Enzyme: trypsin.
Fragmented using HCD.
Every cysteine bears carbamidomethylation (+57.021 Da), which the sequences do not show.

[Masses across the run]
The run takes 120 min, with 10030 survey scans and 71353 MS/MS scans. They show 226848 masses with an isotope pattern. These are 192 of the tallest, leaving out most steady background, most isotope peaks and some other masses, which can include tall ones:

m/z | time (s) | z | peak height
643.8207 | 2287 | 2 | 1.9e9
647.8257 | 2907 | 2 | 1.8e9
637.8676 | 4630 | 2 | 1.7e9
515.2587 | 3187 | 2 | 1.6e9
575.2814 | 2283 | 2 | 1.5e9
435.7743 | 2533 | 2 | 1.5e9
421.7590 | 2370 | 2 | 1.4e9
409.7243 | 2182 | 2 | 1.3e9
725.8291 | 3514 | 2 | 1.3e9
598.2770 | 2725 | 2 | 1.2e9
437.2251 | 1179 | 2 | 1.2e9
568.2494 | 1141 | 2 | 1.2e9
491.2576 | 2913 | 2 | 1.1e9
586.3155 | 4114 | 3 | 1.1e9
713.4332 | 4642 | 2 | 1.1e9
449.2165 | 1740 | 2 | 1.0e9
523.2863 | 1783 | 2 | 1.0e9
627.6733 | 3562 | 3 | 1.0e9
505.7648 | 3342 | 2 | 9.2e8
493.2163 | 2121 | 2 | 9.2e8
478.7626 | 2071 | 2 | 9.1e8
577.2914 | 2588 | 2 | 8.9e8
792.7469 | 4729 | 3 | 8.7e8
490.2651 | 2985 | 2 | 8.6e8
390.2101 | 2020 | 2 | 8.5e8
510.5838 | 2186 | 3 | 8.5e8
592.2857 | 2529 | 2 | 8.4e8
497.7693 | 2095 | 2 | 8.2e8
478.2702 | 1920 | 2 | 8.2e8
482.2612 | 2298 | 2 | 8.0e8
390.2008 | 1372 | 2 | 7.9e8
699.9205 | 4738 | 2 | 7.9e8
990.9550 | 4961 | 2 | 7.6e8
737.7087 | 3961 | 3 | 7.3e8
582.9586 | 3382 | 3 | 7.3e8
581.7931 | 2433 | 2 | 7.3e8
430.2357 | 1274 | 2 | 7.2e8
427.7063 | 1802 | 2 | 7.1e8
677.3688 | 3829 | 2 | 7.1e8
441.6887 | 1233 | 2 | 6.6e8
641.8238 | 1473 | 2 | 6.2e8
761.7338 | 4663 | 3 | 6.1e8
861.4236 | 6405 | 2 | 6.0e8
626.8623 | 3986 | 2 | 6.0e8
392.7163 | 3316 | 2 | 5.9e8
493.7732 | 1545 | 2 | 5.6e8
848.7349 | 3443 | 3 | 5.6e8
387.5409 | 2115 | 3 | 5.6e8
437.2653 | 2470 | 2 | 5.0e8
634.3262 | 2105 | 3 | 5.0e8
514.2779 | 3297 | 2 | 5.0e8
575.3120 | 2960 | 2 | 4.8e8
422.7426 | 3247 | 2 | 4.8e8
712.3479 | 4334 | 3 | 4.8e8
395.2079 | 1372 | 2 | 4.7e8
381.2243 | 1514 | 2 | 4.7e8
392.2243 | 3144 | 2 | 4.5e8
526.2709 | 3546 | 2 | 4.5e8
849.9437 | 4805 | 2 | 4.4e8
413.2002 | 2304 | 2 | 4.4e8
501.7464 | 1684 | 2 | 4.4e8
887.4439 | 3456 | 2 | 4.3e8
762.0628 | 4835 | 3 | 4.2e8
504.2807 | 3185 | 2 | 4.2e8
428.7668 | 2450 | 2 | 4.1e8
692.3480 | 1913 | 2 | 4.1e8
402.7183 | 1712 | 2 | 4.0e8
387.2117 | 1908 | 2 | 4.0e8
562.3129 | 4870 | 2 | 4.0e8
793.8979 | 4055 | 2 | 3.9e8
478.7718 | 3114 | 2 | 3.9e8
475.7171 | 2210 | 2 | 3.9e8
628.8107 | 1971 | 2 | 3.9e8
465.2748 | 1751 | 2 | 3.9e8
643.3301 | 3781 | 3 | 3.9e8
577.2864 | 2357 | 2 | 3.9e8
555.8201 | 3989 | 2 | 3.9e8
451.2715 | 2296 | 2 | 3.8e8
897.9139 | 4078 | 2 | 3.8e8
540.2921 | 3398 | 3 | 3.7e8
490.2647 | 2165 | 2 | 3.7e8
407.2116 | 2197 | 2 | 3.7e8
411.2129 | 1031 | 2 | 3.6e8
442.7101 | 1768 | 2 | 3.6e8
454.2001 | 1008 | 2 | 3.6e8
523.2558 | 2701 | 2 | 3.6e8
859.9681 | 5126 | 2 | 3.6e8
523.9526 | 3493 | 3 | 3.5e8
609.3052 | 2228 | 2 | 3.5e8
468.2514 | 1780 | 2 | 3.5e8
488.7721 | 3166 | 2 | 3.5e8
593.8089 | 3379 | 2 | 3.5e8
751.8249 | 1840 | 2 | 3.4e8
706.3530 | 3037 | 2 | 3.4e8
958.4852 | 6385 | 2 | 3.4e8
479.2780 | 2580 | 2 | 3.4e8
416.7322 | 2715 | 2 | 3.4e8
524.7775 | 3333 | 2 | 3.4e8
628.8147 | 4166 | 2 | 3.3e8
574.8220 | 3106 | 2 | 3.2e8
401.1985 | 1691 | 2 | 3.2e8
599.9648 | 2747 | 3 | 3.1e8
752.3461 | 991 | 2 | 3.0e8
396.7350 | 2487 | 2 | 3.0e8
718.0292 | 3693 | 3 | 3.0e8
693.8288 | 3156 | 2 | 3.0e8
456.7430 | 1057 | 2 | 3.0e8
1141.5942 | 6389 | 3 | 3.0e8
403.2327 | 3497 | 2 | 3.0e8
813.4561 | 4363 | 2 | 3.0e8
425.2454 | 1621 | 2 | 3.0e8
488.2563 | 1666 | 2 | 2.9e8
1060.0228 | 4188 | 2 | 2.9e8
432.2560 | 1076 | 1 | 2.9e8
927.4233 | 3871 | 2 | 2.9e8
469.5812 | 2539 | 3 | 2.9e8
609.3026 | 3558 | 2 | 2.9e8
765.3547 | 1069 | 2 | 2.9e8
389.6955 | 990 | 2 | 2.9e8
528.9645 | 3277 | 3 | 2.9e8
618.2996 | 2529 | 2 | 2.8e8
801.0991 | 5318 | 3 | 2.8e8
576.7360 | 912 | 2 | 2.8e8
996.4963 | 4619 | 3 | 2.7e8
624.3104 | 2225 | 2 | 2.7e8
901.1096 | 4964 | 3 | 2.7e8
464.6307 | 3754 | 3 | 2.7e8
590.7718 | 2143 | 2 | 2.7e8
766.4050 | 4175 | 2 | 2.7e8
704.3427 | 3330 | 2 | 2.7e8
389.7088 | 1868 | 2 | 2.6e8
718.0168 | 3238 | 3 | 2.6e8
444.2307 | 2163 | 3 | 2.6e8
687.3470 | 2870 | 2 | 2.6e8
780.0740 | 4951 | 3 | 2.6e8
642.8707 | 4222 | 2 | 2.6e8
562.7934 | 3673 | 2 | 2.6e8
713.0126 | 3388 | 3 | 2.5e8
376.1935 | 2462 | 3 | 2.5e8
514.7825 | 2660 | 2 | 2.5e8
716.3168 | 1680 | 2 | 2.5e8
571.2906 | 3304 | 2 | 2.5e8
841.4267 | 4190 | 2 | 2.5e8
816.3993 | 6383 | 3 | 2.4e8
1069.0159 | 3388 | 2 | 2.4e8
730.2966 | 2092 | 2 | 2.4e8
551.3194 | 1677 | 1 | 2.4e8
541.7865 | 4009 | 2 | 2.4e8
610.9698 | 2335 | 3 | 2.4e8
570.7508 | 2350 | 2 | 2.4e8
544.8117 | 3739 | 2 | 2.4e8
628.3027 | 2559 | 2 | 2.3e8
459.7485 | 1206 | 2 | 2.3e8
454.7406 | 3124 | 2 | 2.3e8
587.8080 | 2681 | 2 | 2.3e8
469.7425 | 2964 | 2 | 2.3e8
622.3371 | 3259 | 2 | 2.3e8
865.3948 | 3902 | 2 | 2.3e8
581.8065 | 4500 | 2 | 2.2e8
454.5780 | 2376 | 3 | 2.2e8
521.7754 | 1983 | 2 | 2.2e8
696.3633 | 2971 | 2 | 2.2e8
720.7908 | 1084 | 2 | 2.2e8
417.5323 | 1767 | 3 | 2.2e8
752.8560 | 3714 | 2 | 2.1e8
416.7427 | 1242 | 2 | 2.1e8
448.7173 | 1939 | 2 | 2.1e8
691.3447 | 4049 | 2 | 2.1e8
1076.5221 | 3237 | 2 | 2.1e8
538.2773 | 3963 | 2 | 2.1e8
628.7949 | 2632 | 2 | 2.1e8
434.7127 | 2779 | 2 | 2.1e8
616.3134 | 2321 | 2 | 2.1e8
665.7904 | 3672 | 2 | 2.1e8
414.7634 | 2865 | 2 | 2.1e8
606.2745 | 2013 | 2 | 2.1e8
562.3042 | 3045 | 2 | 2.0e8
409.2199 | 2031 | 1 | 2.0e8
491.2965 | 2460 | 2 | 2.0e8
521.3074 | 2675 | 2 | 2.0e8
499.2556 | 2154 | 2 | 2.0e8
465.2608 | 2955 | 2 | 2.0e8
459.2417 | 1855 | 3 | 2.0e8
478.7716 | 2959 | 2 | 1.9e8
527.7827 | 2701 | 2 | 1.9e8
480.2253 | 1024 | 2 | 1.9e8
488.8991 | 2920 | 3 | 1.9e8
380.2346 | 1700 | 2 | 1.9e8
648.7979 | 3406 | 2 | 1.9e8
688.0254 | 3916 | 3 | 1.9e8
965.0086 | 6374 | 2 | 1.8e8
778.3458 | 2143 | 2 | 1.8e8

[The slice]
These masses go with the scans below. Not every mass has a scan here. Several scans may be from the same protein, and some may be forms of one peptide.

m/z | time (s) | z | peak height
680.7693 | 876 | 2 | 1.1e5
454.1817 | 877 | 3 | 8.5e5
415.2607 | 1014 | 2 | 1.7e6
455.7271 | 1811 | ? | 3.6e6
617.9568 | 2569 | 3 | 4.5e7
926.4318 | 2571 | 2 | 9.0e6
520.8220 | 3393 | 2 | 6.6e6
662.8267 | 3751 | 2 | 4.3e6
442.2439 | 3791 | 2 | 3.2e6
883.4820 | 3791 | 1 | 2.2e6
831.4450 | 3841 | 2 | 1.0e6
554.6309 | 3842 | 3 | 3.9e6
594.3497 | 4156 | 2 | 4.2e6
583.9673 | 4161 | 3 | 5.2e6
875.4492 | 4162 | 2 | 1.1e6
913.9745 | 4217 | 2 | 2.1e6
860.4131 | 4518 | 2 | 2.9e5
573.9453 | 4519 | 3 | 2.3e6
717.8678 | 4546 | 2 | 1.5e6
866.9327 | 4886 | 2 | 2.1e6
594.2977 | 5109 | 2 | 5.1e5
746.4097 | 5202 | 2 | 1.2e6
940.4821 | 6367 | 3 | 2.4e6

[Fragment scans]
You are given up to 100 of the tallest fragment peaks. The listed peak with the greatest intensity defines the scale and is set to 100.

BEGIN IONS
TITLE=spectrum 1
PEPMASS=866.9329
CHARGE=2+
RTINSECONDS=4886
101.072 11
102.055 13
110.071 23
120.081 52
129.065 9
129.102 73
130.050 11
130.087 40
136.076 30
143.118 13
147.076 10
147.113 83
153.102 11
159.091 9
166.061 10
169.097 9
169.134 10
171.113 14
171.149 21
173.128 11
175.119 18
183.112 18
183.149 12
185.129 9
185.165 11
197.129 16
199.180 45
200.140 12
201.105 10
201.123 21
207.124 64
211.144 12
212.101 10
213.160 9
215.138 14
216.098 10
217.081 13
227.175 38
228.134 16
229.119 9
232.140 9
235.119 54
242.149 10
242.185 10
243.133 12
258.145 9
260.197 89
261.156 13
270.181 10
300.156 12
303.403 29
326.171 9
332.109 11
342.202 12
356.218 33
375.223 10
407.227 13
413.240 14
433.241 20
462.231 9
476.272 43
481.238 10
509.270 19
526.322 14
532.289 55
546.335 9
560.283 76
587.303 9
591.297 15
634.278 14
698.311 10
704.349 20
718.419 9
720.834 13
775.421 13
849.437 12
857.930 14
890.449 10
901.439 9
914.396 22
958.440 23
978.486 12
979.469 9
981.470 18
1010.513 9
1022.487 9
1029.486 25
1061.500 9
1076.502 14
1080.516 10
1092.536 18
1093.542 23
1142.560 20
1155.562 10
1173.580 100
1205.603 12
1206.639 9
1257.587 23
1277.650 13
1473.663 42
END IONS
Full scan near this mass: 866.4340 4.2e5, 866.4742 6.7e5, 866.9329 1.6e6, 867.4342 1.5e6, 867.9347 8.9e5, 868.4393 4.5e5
Fragment ions: 147.113 y1 +K, 260.197 y2 +L, 375.223 y3 +D, 476.272 y4 +T, 591.297 y5 +D, 775.421 y7 +AL, 890.449 y8 +D, 1173.580 y10 +PW, 704.349 y12^2 +PH, 326.171 b3 +[Gln->pyro-Glu]-QLT, 560.283 b5 +PH, 958.440 b8 +PWD, 1029.486 b9 +A, 1142.560 b10 +L, 1257.587 b11 +D, 1473.663 b13 +TD, 129.102 y1-H2O, 130.087 y1-NH3, 242.185 y2-H2O, 1155.562 y10-H2O, 197.129 a2, 532.289 a5, 857.930 precursor-H2O^2, 300.156 DAL internal, 332.109 DTD internal, 698.311 PWDALD internal, 101.072 immonium Q, 110.071 immonium H, 159.091 immonium W
Top candidate: [Gln->pyro-Glu]-QLTPHPWDALDTDLK
Est. probability: 99%
Another precursor seems to contribute: IIEVAINEMTAITGQK (2+), giving 227.175 b2, 356.218 b3, 433.241 y4, 526.322 b5, 1092.536 y10

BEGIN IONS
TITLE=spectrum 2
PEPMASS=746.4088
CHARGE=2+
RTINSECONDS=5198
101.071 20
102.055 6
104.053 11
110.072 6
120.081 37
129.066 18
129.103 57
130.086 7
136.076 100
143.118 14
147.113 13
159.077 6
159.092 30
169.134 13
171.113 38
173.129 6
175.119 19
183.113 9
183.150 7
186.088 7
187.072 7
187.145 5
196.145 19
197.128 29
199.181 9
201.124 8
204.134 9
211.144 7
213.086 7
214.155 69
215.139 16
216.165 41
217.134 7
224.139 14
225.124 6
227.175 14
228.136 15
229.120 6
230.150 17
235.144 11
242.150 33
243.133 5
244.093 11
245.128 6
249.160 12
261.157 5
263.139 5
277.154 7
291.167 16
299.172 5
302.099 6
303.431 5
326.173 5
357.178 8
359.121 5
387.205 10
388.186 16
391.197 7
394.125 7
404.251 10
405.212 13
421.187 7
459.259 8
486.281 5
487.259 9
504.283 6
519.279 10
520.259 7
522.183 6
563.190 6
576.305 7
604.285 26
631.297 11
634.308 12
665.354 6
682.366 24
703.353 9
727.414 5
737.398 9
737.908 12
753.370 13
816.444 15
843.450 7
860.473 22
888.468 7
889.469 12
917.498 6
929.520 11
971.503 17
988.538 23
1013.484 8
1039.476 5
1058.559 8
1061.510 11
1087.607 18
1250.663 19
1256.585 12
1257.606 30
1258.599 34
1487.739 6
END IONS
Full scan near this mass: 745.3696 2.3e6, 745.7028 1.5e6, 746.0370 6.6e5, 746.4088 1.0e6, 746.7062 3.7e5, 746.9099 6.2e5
Fragment ions: 147.113 y1 +K, 204.134 y2 +G, 291.167 y3 +S, 404.251 y4 +L, 519.279 y5 +D, 634.308 y6 +D, 860.473 y8 +II, 988.538 y9 +Q, 1087.607 y10 +V, 1250.663 y11 +Y, 242.150 b2 +QI, 405.212 b3 +Y, 504.283 b4 +V, 129.103 y1-H2O, 130.086 y1-NH3, 843.450 y8-NH3, 971.503 y9-NH3, 224.139 b2-H2O, 225.124 b2-NH3, 387.205 b3-H2O, 388.186 b3-NH3, 487.259 b4-NH3, 727.414 b6-H2O, 101.071 a1, 214.155 a2, 737.398 precursor-H2O^2, 391.197 YVQ internal, 136.076 immonium Y
Top candidate: QIYVQIIDDLSGK
Est. probability: 99%
Another precursor seems to contribute: CSWEILVPSMNR (2+), giving 175.119 y1, 563.190 b4, 604.285 y5, 703.353 y6, 816.444 y7, 929.520 y8

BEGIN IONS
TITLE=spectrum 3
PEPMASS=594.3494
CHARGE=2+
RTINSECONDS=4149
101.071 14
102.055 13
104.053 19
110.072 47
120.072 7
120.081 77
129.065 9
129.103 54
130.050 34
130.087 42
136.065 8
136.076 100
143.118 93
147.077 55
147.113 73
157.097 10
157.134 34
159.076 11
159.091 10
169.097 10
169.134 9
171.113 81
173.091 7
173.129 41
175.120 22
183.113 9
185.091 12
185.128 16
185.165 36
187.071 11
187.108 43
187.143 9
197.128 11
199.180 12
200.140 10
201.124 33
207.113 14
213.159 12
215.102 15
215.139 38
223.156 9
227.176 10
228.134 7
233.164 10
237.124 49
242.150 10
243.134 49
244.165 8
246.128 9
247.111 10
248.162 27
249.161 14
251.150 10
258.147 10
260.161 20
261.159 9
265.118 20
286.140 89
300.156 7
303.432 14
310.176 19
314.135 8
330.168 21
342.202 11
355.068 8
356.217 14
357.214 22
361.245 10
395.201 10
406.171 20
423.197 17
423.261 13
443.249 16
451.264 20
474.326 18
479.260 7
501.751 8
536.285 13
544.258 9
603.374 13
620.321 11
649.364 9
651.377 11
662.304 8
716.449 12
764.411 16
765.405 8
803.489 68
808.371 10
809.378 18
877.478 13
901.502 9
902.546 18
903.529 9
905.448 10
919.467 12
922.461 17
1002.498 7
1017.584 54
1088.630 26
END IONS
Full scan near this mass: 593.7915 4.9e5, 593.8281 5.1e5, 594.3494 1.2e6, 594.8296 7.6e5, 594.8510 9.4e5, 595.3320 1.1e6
Fragment ions: 147.113 y1 +K, 248.162 y2 +T, 361.245 y3 +L, 474.326 y4 +L, 603.374 y5 +E, 716.449 y6 +L, 803.489 y7 +S, 1017.584 y9 +DV, 1088.630 y10 +A, 171.113 b2 +VA, 286.140 b3 +D, 129.103 y1-H2O, 130.087 y1-NH3, 143.118 a2, 258.147 a3, 330.168 SLE internal, 356.217 LEL internal, 443.249 SLEL internal, 102.055 immonium E
Top candidate: VADVSLELLTK
Est. probability: 99%

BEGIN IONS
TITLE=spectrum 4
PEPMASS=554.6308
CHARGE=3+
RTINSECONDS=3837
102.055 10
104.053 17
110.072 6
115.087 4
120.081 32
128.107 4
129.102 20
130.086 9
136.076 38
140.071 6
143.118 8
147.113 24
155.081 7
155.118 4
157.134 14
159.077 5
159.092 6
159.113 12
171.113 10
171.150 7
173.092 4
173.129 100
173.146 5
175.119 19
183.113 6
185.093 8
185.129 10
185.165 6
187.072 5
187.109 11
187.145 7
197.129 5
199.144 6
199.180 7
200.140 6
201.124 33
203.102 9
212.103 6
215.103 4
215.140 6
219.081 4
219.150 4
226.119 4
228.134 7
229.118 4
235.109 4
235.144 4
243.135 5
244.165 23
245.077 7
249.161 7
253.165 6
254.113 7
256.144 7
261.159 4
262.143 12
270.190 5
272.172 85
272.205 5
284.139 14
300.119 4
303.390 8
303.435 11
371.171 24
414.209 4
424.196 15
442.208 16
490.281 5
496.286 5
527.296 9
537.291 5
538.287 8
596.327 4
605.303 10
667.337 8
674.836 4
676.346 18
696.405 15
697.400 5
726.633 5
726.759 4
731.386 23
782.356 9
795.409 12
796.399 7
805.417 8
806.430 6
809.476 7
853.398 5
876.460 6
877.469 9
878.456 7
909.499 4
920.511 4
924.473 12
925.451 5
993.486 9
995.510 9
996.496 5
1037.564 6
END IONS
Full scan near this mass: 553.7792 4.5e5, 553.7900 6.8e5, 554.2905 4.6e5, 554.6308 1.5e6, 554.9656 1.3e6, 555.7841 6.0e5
Fragment ions: 147.113 y1 +K, 262.143 y2 +D, 538.287 y4 +LY, 667.337 y5 +E, 782.356 y6 +D, 853.398 y7 +A, 674.836 y11^2, 731.386 y12^2 +I, 201.124 b2 +SL, 696.405 b6, 809.476 b7 +L, 129.102 y1-H2O, 130.086 y1-NH3, 183.113 b2-H2O, 173.129 a2, 496.286 IRPE internal, 102.055 immonium E, 136.076 immonium Y
Top candidate: SLIRPELADELYDK
Est. probability: 99%

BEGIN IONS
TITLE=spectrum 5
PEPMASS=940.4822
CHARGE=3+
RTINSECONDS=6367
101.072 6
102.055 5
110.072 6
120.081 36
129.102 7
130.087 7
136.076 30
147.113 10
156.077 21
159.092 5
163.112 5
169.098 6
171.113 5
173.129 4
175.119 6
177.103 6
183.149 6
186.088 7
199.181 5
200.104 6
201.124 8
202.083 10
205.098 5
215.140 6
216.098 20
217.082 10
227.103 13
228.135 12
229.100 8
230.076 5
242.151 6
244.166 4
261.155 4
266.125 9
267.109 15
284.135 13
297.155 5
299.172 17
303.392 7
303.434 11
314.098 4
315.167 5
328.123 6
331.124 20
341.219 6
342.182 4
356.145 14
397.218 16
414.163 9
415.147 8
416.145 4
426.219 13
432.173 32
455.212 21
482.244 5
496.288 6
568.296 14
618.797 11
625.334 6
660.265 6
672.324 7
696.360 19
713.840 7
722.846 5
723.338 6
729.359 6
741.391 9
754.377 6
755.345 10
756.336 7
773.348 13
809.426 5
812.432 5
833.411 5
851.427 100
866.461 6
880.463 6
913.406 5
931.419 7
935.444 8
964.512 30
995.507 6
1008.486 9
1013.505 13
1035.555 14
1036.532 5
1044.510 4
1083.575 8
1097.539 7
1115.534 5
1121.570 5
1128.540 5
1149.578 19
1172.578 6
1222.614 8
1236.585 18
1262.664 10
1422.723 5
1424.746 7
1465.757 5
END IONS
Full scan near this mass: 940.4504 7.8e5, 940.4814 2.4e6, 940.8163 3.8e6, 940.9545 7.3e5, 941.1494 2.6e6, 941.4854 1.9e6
Fragment ions: 156.077 y1 +H, 284.135 y2 +Q, 397.218 y3 +I, 496.288 y4 +V, 625.334 y5 +E, 754.377 y6 +E, 851.427 y7 +P, 426.219 y7^2, 964.512 y8 +L, 1035.555 y9 +A, 1149.578 y10 +N, 1262.664 y11 +L, 216.098 b2 +TN, 331.124 b3 +D, 432.173 b4 +T, 660.265 b6 +PM, 773.348 b7 +I, 931.419 b9 +GT, 1044.510 b10 +L, 1115.534 b11 +A, 1172.578 b12 +G, 266.125 y2-H2O, 267.109 y2-NH3, 833.411 y7-H2O, 314.098 b3-NH3, 414.163 b4-H2O, 415.147 b4-NH3, 755.345 b7-H2O, 756.336 b7-NH3, 913.406 b9-H2O, 1097.539 b11-H2O, 171.113 IG internal, 173.129 SL-CO internal, 186.088 AN internal, 200.104 AGA internal, 201.124 SL internal, 202.083 NS internal, 215.140 TL internal, 217.082 DT internal, 227.103 PE internal, 228.135 LN internal, 229.100 PM internal, 230.076 ND internal, 242.151 IQ internal, 297.155 NSL-H2O internal, 299.172 LNA internal, 315.167 NSL internal, 341.219 LLN internal, 342.182 PMI internal, 356.145 PEE internal, 455.212 PEEV internal, 568.296 PEEVI internal, 696.360 PEEVIQ internal, 101.072 immonium Q, 102.055 immonium E, 110.072 immonium H
Top candidate: TNDTPMIGTLAGANSLLNALPEEVIQH
Est. probability: 99%

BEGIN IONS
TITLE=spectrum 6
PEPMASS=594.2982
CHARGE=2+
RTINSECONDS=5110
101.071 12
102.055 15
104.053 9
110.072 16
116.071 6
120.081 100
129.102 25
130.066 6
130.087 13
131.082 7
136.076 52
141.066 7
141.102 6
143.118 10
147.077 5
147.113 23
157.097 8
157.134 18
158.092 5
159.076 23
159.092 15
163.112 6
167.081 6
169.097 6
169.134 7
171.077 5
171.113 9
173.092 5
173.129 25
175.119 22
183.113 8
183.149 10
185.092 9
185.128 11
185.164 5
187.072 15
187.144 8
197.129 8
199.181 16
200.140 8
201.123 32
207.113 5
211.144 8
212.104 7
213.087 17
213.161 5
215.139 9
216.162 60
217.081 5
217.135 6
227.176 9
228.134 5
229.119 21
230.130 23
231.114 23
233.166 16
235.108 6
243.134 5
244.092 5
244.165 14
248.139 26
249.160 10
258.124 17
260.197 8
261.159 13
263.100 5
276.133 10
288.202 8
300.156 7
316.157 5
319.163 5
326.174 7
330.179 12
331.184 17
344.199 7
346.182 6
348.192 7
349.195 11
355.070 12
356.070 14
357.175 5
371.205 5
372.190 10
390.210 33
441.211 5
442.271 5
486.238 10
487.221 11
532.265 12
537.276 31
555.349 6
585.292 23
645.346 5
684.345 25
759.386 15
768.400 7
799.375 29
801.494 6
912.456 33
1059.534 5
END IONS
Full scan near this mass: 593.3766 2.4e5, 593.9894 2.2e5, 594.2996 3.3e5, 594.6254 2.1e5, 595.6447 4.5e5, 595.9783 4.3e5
Fragment ions: 175.119 y1 +R, 390.210 y4 +GTG, 537.276 y5 +F, 684.345 y6 +F, 799.375 y7 +D, 912.456 y8 +L, 1059.534 y9 +F, 276.133 b2 +QF, 158.092 y1-NH3, 316.157 y3-NH3, 258.124 b2-H2O, 371.205 b3-H2O, 372.190 b3-NH3, 486.238 b4-H2O, 487.221 b4-NH3, 101.071 a1, 248.139 a2, 585.292 precursor-H2O^2, 120.081 immonium F
Top candidate: QFLDFFGTGR
Est. probability: 99%

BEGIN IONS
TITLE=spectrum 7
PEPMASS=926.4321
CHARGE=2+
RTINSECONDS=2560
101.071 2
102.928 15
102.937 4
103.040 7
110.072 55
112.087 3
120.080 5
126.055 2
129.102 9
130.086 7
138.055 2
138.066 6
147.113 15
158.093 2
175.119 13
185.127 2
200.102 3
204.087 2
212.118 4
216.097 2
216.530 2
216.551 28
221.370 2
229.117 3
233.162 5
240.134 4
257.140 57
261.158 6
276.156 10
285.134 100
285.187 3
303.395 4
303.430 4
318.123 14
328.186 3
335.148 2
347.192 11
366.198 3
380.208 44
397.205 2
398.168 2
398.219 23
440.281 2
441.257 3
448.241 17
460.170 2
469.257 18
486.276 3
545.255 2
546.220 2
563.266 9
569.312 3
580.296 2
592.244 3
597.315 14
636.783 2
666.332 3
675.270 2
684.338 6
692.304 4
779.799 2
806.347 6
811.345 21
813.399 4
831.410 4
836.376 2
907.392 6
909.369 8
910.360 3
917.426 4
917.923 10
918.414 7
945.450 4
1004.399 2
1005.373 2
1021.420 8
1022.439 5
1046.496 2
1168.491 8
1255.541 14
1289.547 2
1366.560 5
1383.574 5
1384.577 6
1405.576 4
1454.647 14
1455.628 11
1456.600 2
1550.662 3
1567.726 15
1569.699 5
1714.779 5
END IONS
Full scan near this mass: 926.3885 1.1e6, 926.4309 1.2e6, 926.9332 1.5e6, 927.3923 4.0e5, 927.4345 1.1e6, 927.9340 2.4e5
Fragment ions: 147.113 y1 +K, 276.156 y2 +E, 347.192 y3 +A, 448.241 y4 +T, 563.266 y5 +D, 692.304 y6 +E, 806.347 y7 +N, 907.392 y8 +T, 1168.491 y10 +FN, 1255.541 y11 +S, 1454.647 y13 +AQ, 1567.726 y14 +L, 1714.779 y15 +F, 285.134 b2 +HF, 398.219 b3 +L, 469.257 b4 +A, 597.315 b5 +Q, 684.338 b6 +S, 831.410 b7 +F, 945.450 b8 +N, 1046.496 b9 +T, 129.102 y1-H2O, 130.086 y1-NH3, 545.255 y5-H2O, 1004.399 y9-NH3, 1366.560 y12-NH3, 380.208 b3-H2O, 580.296 b5-NH3, 666.332 b6-H2O, 813.399 b7-H2O, 636.783 b11-NH3^2, 257.140 a2, 441.257 a4, 917.426 precursor-H2O^2, 917.923 precursor-NH3^2, 185.127 LA internal, 200.102 AQ internal, 216.097 QS internal, 233.162 FL-CO internal, 261.158 FL internal, 460.170 TNED internal, 101.071 immonium Q, 110.072 immonium H, 120.080 immonium F
Top candidate: HFLAQSFNTNEDTAEK
Est. probability: 99%

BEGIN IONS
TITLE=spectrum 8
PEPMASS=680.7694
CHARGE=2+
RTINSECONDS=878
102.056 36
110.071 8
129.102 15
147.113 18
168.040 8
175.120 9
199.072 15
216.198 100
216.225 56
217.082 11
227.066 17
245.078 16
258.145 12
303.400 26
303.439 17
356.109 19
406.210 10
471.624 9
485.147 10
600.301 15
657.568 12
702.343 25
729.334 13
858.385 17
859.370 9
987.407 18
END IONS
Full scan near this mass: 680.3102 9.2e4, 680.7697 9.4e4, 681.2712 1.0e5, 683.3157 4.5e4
Fragment ions: 147.113 y1 +K, 406.210 y3 +MQ, 600.301 y5 +GH, 729.334 y6 +E, 858.385 y7 +E, 987.407 y8 +E, 245.078 b2 +ED, 129.102 y1-H2O, 258.145 y2-NH3, 227.066 b2-H2O, 356.109 b3-H2O, 485.147 b4-H2O, 102.056 a1, 217.082 a2, 110.071 immonium H
Top candidate: EDEEEEGHMQK
Est. probability: 99%

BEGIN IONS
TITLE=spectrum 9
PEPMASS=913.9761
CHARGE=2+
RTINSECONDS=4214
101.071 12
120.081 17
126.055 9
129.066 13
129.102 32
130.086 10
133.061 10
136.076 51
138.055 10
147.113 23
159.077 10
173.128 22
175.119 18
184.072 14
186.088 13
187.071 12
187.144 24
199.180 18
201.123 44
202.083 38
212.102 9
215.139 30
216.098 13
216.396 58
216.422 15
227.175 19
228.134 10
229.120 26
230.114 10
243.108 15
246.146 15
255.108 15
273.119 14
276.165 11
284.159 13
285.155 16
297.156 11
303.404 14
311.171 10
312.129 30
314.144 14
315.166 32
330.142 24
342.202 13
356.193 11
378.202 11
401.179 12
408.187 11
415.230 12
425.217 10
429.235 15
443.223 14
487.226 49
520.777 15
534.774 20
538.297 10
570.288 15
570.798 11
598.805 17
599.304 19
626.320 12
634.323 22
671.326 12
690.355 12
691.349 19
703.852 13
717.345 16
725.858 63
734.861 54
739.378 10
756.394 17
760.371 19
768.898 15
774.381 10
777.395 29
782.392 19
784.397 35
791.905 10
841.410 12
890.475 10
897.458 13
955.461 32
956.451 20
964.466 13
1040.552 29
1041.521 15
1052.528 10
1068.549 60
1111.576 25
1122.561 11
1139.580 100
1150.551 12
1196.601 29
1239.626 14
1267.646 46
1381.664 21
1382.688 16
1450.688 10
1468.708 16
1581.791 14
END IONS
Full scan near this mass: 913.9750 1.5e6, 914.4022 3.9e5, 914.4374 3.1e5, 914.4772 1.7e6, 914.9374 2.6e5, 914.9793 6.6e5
Fragment ions: 133.061 y1 +N, 246.146 y2 +L, 216.098 b2 +TN, 487.226 b4 +DR, 784.397 b7 +PSI, 841.410 b8 +G, 955.461 b9 +N, 1068.549 b10 +L, 534.774 b10^2, 1139.580 b11 +A, 570.288 b11^2, 1196.601 b12 +G, 598.805 b12^2, 1267.646 b13 +A, 634.323 b13^2, 1381.664 b14 +N, 691.349 b14^2, 1468.708 b15 +S, 734.861 b15^2, 1581.791 b16 +L, 228.134 y2-H2O, 229.120 y2-NH3, 342.202 y3-NH3, 429.235 y4-NH3, 671.326 y7-NH3, 1122.561 b11-NH3, 1450.688 b15-H2O, 725.858 b15-H2O^2, 782.392 b16-H2O^2, 1040.552 a10, 243.108 GAN internal, 255.108 ANS-H2O internal, 273.119 ANS internal, 285.155 IGN internal, 297.156 NSL-H2O internal, 314.144 AGAN internal, 315.166 NSL internal, 330.142 GANS internal, 356.193 GNLA internal, 599.304 b12^2 13C
Top candidate: TNDRPSIGNLAGANSLLN
Est. probability: 99%

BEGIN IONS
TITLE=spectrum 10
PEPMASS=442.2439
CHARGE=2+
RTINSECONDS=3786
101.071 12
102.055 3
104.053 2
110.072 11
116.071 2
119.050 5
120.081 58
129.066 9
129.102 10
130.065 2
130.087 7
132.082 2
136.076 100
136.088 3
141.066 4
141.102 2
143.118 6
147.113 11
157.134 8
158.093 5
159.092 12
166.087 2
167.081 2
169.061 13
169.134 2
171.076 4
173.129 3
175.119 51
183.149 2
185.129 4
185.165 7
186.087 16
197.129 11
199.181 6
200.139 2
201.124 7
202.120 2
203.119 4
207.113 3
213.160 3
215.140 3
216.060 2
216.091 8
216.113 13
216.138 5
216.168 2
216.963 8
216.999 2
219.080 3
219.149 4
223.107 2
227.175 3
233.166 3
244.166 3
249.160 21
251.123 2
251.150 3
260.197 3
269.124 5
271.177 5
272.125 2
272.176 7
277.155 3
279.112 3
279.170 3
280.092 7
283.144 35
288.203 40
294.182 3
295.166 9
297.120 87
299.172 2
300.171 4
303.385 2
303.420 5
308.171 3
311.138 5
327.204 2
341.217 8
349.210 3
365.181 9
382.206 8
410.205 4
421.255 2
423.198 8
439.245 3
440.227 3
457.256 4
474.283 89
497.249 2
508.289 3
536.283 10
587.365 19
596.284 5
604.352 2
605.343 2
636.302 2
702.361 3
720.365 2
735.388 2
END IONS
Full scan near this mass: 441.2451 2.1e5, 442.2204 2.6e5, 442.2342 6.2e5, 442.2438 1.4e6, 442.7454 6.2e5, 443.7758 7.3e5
Fragment ions: 175.119 y1 +R, 288.203 y2 +I, 474.283 y3 +W, 587.365 y4 +I, 169.061 b2 +[Gln->pyro-Glu]-QG, 297.120 b3 +Q, 410.205 b4 +I, 596.284 b5 +W, 158.093 y1-NH3, 271.177 y2-NH3, 457.256 y3-NH3, 279.112 b3-H2O, 280.092 b3-NH3, 141.066 a2, 269.124 a3, 382.206 a4, 299.172 GQI internal, 101.071 immonium Q, 159.092 immonium W
Top candidate: [Gln->pyro-Glu]-QGQIWIR
Est. probability: 98%

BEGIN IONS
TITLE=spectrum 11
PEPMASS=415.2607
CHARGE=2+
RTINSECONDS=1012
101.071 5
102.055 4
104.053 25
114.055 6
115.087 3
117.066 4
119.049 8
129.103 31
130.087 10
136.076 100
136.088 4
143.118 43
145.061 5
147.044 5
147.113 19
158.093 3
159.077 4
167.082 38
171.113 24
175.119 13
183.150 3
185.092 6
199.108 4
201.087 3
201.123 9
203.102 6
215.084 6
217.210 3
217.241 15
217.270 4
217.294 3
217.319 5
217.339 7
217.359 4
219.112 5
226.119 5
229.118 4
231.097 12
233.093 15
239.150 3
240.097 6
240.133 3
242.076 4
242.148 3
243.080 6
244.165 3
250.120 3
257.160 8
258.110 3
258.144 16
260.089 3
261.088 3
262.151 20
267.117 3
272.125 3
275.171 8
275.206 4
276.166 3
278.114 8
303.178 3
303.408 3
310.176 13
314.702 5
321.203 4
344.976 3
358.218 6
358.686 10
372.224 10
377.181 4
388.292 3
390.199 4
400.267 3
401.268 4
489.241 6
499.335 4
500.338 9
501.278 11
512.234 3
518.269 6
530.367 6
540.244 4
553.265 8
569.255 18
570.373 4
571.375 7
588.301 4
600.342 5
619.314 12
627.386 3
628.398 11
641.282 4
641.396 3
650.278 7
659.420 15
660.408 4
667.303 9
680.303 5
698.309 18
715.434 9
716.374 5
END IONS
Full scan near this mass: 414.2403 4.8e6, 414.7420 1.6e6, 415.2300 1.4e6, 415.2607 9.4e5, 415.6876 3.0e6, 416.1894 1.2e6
Fragment ions: 147.113 y1 +K, 275.206 y2 +K, 388.292 y3 +L, 530.367 y5 +AA, 171.113 b2 +AV, 129.103 y1-H2O, 130.087 y1-NH3, 641.396 y6-H2O, 321.203 y6-H2O^2, 143.118 a2, 102.055 immonium E
Top candidate: AVEAALKK
Est. probability: 98%

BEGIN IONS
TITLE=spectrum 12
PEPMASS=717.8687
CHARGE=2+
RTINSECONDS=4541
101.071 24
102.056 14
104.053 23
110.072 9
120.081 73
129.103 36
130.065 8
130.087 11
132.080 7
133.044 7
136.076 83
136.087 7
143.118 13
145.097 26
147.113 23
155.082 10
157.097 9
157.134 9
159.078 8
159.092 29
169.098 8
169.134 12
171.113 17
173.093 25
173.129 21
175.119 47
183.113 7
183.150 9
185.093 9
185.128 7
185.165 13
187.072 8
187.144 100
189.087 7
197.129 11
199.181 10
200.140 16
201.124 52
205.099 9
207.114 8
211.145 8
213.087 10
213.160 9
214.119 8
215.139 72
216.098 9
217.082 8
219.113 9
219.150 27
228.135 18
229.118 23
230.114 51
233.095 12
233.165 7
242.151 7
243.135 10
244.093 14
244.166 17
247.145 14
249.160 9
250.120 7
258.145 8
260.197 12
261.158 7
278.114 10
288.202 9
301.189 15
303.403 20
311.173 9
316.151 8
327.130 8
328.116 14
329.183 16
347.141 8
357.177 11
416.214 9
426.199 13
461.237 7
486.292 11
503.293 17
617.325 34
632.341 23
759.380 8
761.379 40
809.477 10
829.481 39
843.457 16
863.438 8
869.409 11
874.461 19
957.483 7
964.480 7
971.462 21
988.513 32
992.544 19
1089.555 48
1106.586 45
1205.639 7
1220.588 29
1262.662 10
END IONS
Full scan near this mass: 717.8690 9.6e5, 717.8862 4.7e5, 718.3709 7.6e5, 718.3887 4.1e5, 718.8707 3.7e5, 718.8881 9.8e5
Fragment ions: 175.119 y1 +R, 503.293 y4 +SLQ, 632.341 y5 +E, 761.379 y6 +E, 874.461 y7 +L, 988.513 y8 +N, 1089.555 y9 +T, 1220.588 y10 +M, 215.139 b2 +TL, 197.129 b2-H2O, 187.144 a2, 311.173 TNL-H2O internal, 329.183 TNL internal, 347.141 MTN internal, 357.177 NLE internal, 101.071 immonium Q, 102.056 immonium E, 104.053 immonium M
Top candidate: TLMTNLEESLQR
Est. probability: 99%

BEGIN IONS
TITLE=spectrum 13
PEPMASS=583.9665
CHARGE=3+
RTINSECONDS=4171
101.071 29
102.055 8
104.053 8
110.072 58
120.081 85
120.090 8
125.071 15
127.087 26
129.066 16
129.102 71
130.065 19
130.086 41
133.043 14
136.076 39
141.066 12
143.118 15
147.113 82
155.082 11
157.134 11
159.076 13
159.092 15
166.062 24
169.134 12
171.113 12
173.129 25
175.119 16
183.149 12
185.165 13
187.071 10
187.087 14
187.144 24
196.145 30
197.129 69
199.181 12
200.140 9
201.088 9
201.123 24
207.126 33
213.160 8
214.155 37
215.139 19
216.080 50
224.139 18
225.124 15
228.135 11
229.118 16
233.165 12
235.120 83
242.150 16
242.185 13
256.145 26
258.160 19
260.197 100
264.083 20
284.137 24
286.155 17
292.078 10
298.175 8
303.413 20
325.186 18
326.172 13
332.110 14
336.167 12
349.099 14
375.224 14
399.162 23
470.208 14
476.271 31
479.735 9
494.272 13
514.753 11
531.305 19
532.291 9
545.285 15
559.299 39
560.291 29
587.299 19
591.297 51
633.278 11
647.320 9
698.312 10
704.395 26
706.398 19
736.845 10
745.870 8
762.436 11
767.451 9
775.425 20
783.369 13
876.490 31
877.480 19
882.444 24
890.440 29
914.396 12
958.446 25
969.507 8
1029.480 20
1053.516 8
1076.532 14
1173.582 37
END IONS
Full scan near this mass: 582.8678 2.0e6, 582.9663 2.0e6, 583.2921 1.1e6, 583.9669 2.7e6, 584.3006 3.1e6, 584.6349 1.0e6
Relative to scan 1, the neutral mass is about 17.03 Da heavier. Recurring here: that scan's y1, y2, y3, y4, y5, y7, y8 and y10.
Fragment ions: 147.113 y1 +K, 260.197 y2 +L, 375.224 y3 +D, 476.271 y4 +T, 591.297 y5 +D, 775.425 y7 +AL, 890.440 y8 +D, 1076.532 y9 +W, 1173.582 y10 +P, 587.299 y10^2, 242.150 b2 +QL, 129.102 y1-H2O, 130.086 y1-NH3, 242.185 y2-H2O, 745.870 y13-H2O^2, 224.139 b2-H2O, 225.124 b2-NH3, 325.186 b3-H2O, 326.172 b3-NH3, 559.299 b5-H2O, 560.291 b5-NH3, 958.446 b8-NH3, 1029.480 b9-NH3, 514.753 b9-H2O^2, 736.845 b13-H2O^2, 101.071 a1, 214.155 a2, 332.110 DTD internal, 336.167 TPH internal, 633.278 PHPWD internal, 698.312 PWDALD internal, 110.072 immonium H, 159.092 immonium W
Top candidate: QLTPHPWDALDTDLK
Est. probability: 99%

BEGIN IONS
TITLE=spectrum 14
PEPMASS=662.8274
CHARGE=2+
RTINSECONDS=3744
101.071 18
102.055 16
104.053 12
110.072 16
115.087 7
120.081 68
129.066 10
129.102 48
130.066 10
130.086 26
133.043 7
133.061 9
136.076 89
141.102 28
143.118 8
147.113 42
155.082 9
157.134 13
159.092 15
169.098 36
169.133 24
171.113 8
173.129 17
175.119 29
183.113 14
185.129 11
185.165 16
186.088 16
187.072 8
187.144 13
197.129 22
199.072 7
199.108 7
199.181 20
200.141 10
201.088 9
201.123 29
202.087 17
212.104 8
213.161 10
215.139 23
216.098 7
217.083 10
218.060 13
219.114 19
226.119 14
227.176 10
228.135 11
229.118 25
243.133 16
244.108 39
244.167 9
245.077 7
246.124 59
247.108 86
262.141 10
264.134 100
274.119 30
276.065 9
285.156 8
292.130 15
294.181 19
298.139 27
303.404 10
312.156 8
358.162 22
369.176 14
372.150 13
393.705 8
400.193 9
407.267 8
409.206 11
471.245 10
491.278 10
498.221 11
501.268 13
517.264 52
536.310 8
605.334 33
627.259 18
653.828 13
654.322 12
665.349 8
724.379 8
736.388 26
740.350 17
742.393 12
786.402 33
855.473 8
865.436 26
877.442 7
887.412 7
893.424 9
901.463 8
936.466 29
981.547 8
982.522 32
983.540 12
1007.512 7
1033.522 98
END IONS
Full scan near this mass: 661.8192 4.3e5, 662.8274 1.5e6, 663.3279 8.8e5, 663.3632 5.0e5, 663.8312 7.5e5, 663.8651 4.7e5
Fragment ions: 147.113 y1 +K, 294.181 y2 +F, 407.267 y3 +L, 536.310 y4 +E, 665.349 y5 +E, 736.388 y6 +A, 865.436 y7 +E, 936.466 y8 +A, 1033.522 y9 +P, 517.264 y9^2, 292.130 b2 +QY, 129.102 y1-H2O, 130.086 y1-NH3, 274.119 b2-H2O, 101.071 a1, 264.134 a2, 653.828 precursor-H2O^2, 298.139 PAE internal, 369.176 PAEA internal, 498.221 PAEAE internal, 627.259 PAEAEE internal, 102.055 immonium E, 120.081 immonium F, 136.076 immonium Y
Top candidate: QYPAEAEELFK
Est. probability: 99%
Another precursor seems to contribute: LDELLHPVFDK (2+), giving 229.118 b2, 262.141 y2, 358.162 b3, 409.206 y3, 471.245 b4, 605.334 y5, 742.393 y6, 855.473 y7

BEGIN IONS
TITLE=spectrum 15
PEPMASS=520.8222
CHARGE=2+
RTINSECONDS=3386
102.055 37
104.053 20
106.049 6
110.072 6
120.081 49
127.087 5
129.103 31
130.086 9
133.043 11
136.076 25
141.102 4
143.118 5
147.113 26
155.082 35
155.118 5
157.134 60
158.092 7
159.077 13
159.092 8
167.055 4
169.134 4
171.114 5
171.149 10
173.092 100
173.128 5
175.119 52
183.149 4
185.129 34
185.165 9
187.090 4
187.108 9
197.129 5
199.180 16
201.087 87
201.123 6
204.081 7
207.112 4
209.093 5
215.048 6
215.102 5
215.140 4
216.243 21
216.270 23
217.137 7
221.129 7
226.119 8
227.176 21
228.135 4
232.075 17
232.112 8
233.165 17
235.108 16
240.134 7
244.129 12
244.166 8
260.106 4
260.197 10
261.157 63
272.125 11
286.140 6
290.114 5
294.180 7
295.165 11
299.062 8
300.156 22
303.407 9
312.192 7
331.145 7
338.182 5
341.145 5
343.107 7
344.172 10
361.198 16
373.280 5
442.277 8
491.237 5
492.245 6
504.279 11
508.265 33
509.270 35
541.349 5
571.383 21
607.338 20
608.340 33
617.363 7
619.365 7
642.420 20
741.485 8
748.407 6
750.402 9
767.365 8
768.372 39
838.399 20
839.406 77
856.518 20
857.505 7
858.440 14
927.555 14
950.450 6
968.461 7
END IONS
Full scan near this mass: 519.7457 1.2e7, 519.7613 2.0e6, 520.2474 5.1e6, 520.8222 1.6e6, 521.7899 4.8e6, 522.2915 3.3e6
Fragment ions: 147.113 y1 +K, 260.197 y2 +L, 373.280 y3 +I, 571.383 y5 +PT, 642.420 y6 +A, 741.485 y7 +V, 856.518 y8 +D, 927.555 y9 +A, 185.129 b2 +LA, 300.156 b3 +D, 129.103 y1-H2O, 130.086 y1-NH3, 157.134 a2
Top candidate: LADVAPTILK
Est. probability: 99%
Another precursor seems to contribute: AEACVFWR (2+), giving 175.119 y1, 201.087 b2, 272.125 b3, 361.198 y2, 508.265 y3, 607.338 y4, 767.365 y5, 838.399 y6

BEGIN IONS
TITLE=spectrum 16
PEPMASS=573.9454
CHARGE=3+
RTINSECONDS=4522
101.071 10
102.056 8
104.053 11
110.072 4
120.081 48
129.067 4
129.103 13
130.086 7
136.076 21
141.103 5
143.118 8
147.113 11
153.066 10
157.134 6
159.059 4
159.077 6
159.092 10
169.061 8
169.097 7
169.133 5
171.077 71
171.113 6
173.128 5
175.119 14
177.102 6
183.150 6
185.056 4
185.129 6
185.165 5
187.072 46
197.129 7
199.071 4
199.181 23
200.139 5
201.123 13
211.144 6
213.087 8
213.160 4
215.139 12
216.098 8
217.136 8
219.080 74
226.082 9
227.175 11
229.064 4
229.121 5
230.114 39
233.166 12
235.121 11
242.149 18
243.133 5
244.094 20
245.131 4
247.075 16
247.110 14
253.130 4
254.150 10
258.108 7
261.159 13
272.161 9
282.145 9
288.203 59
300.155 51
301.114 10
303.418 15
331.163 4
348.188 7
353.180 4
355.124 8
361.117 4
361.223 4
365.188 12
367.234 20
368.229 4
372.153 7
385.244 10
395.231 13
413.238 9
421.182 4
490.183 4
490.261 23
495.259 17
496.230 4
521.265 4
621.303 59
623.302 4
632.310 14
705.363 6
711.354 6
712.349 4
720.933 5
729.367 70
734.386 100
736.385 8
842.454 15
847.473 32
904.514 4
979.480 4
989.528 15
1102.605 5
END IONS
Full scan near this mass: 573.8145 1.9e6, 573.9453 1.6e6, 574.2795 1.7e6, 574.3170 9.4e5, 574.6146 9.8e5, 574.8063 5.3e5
Fragment ions: 147.113 y1 +K, 348.188 y3 +NS, 495.259 y4 +F, 632.310 y5 +H, 729.367 y6 +P, 365.188 y6^2, 842.454 y7 +L, 989.528 y8 +F, 1102.605 y9 +L, 247.075 b2 +DM, 361.117 b3 +N, 129.103 y1-H2O, 130.086 y1-NH3, 331.163 y3-NH3, 711.354 y6-H2O, 712.349 y6-NH3, 229.064 b2-H2O, 219.080 a2, 242.149 GAL internal, 258.108 EGA internal, 301.114 NEG internal, 372.153 NEGA internal, 496.230 PHFN internal, 102.056 immonium E, 104.053 immonium M, 110.072 immonium H, 120.081 immonium F
Top candidate: DMNEGALFLPHFNSK
Est. probability: 99%

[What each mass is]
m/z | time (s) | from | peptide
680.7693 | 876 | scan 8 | EDEEEEGHMQK
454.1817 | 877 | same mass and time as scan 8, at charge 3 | EDEEEEGHMQK
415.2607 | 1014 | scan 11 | AVEAALKK
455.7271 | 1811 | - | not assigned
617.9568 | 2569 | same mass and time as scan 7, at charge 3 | HFLAQSFNTNEDTAEK
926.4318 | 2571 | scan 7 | HFLAQSFNTNEDTAEK
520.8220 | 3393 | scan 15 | LADVAPTILK
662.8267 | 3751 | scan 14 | QYPAEAEELFK
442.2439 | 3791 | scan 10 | [Gln->pyro-Glu]-QGQIWIR
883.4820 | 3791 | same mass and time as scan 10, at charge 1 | [Gln->pyro-Glu]-QGQIWIR
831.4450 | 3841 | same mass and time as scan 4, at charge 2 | SLIRPELADELYDK
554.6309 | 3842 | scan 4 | SLIRPELADELYDK
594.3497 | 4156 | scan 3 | VADVSLELLTK
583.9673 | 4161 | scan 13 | QLTPHPWDALDTDLK
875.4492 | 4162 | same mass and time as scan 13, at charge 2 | QLTPHPWDALDTDLK
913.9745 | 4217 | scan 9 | TNDRPSIGNLAGANSLLN
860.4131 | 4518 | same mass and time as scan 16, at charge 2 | DMNEGALFLPHFNSK
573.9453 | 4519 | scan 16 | DMNEGALFLPHFNSK
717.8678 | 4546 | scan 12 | TLMTNLEESLQR
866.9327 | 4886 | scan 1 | [Gln->pyro-Glu]-QLTPHPWDALDTDLK
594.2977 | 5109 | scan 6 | QFLDFFGTGR
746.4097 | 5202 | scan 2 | QIYVQIIDDLSGK
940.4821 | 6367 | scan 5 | TNDTPMIGTLAGANSLLNALPEEVIQH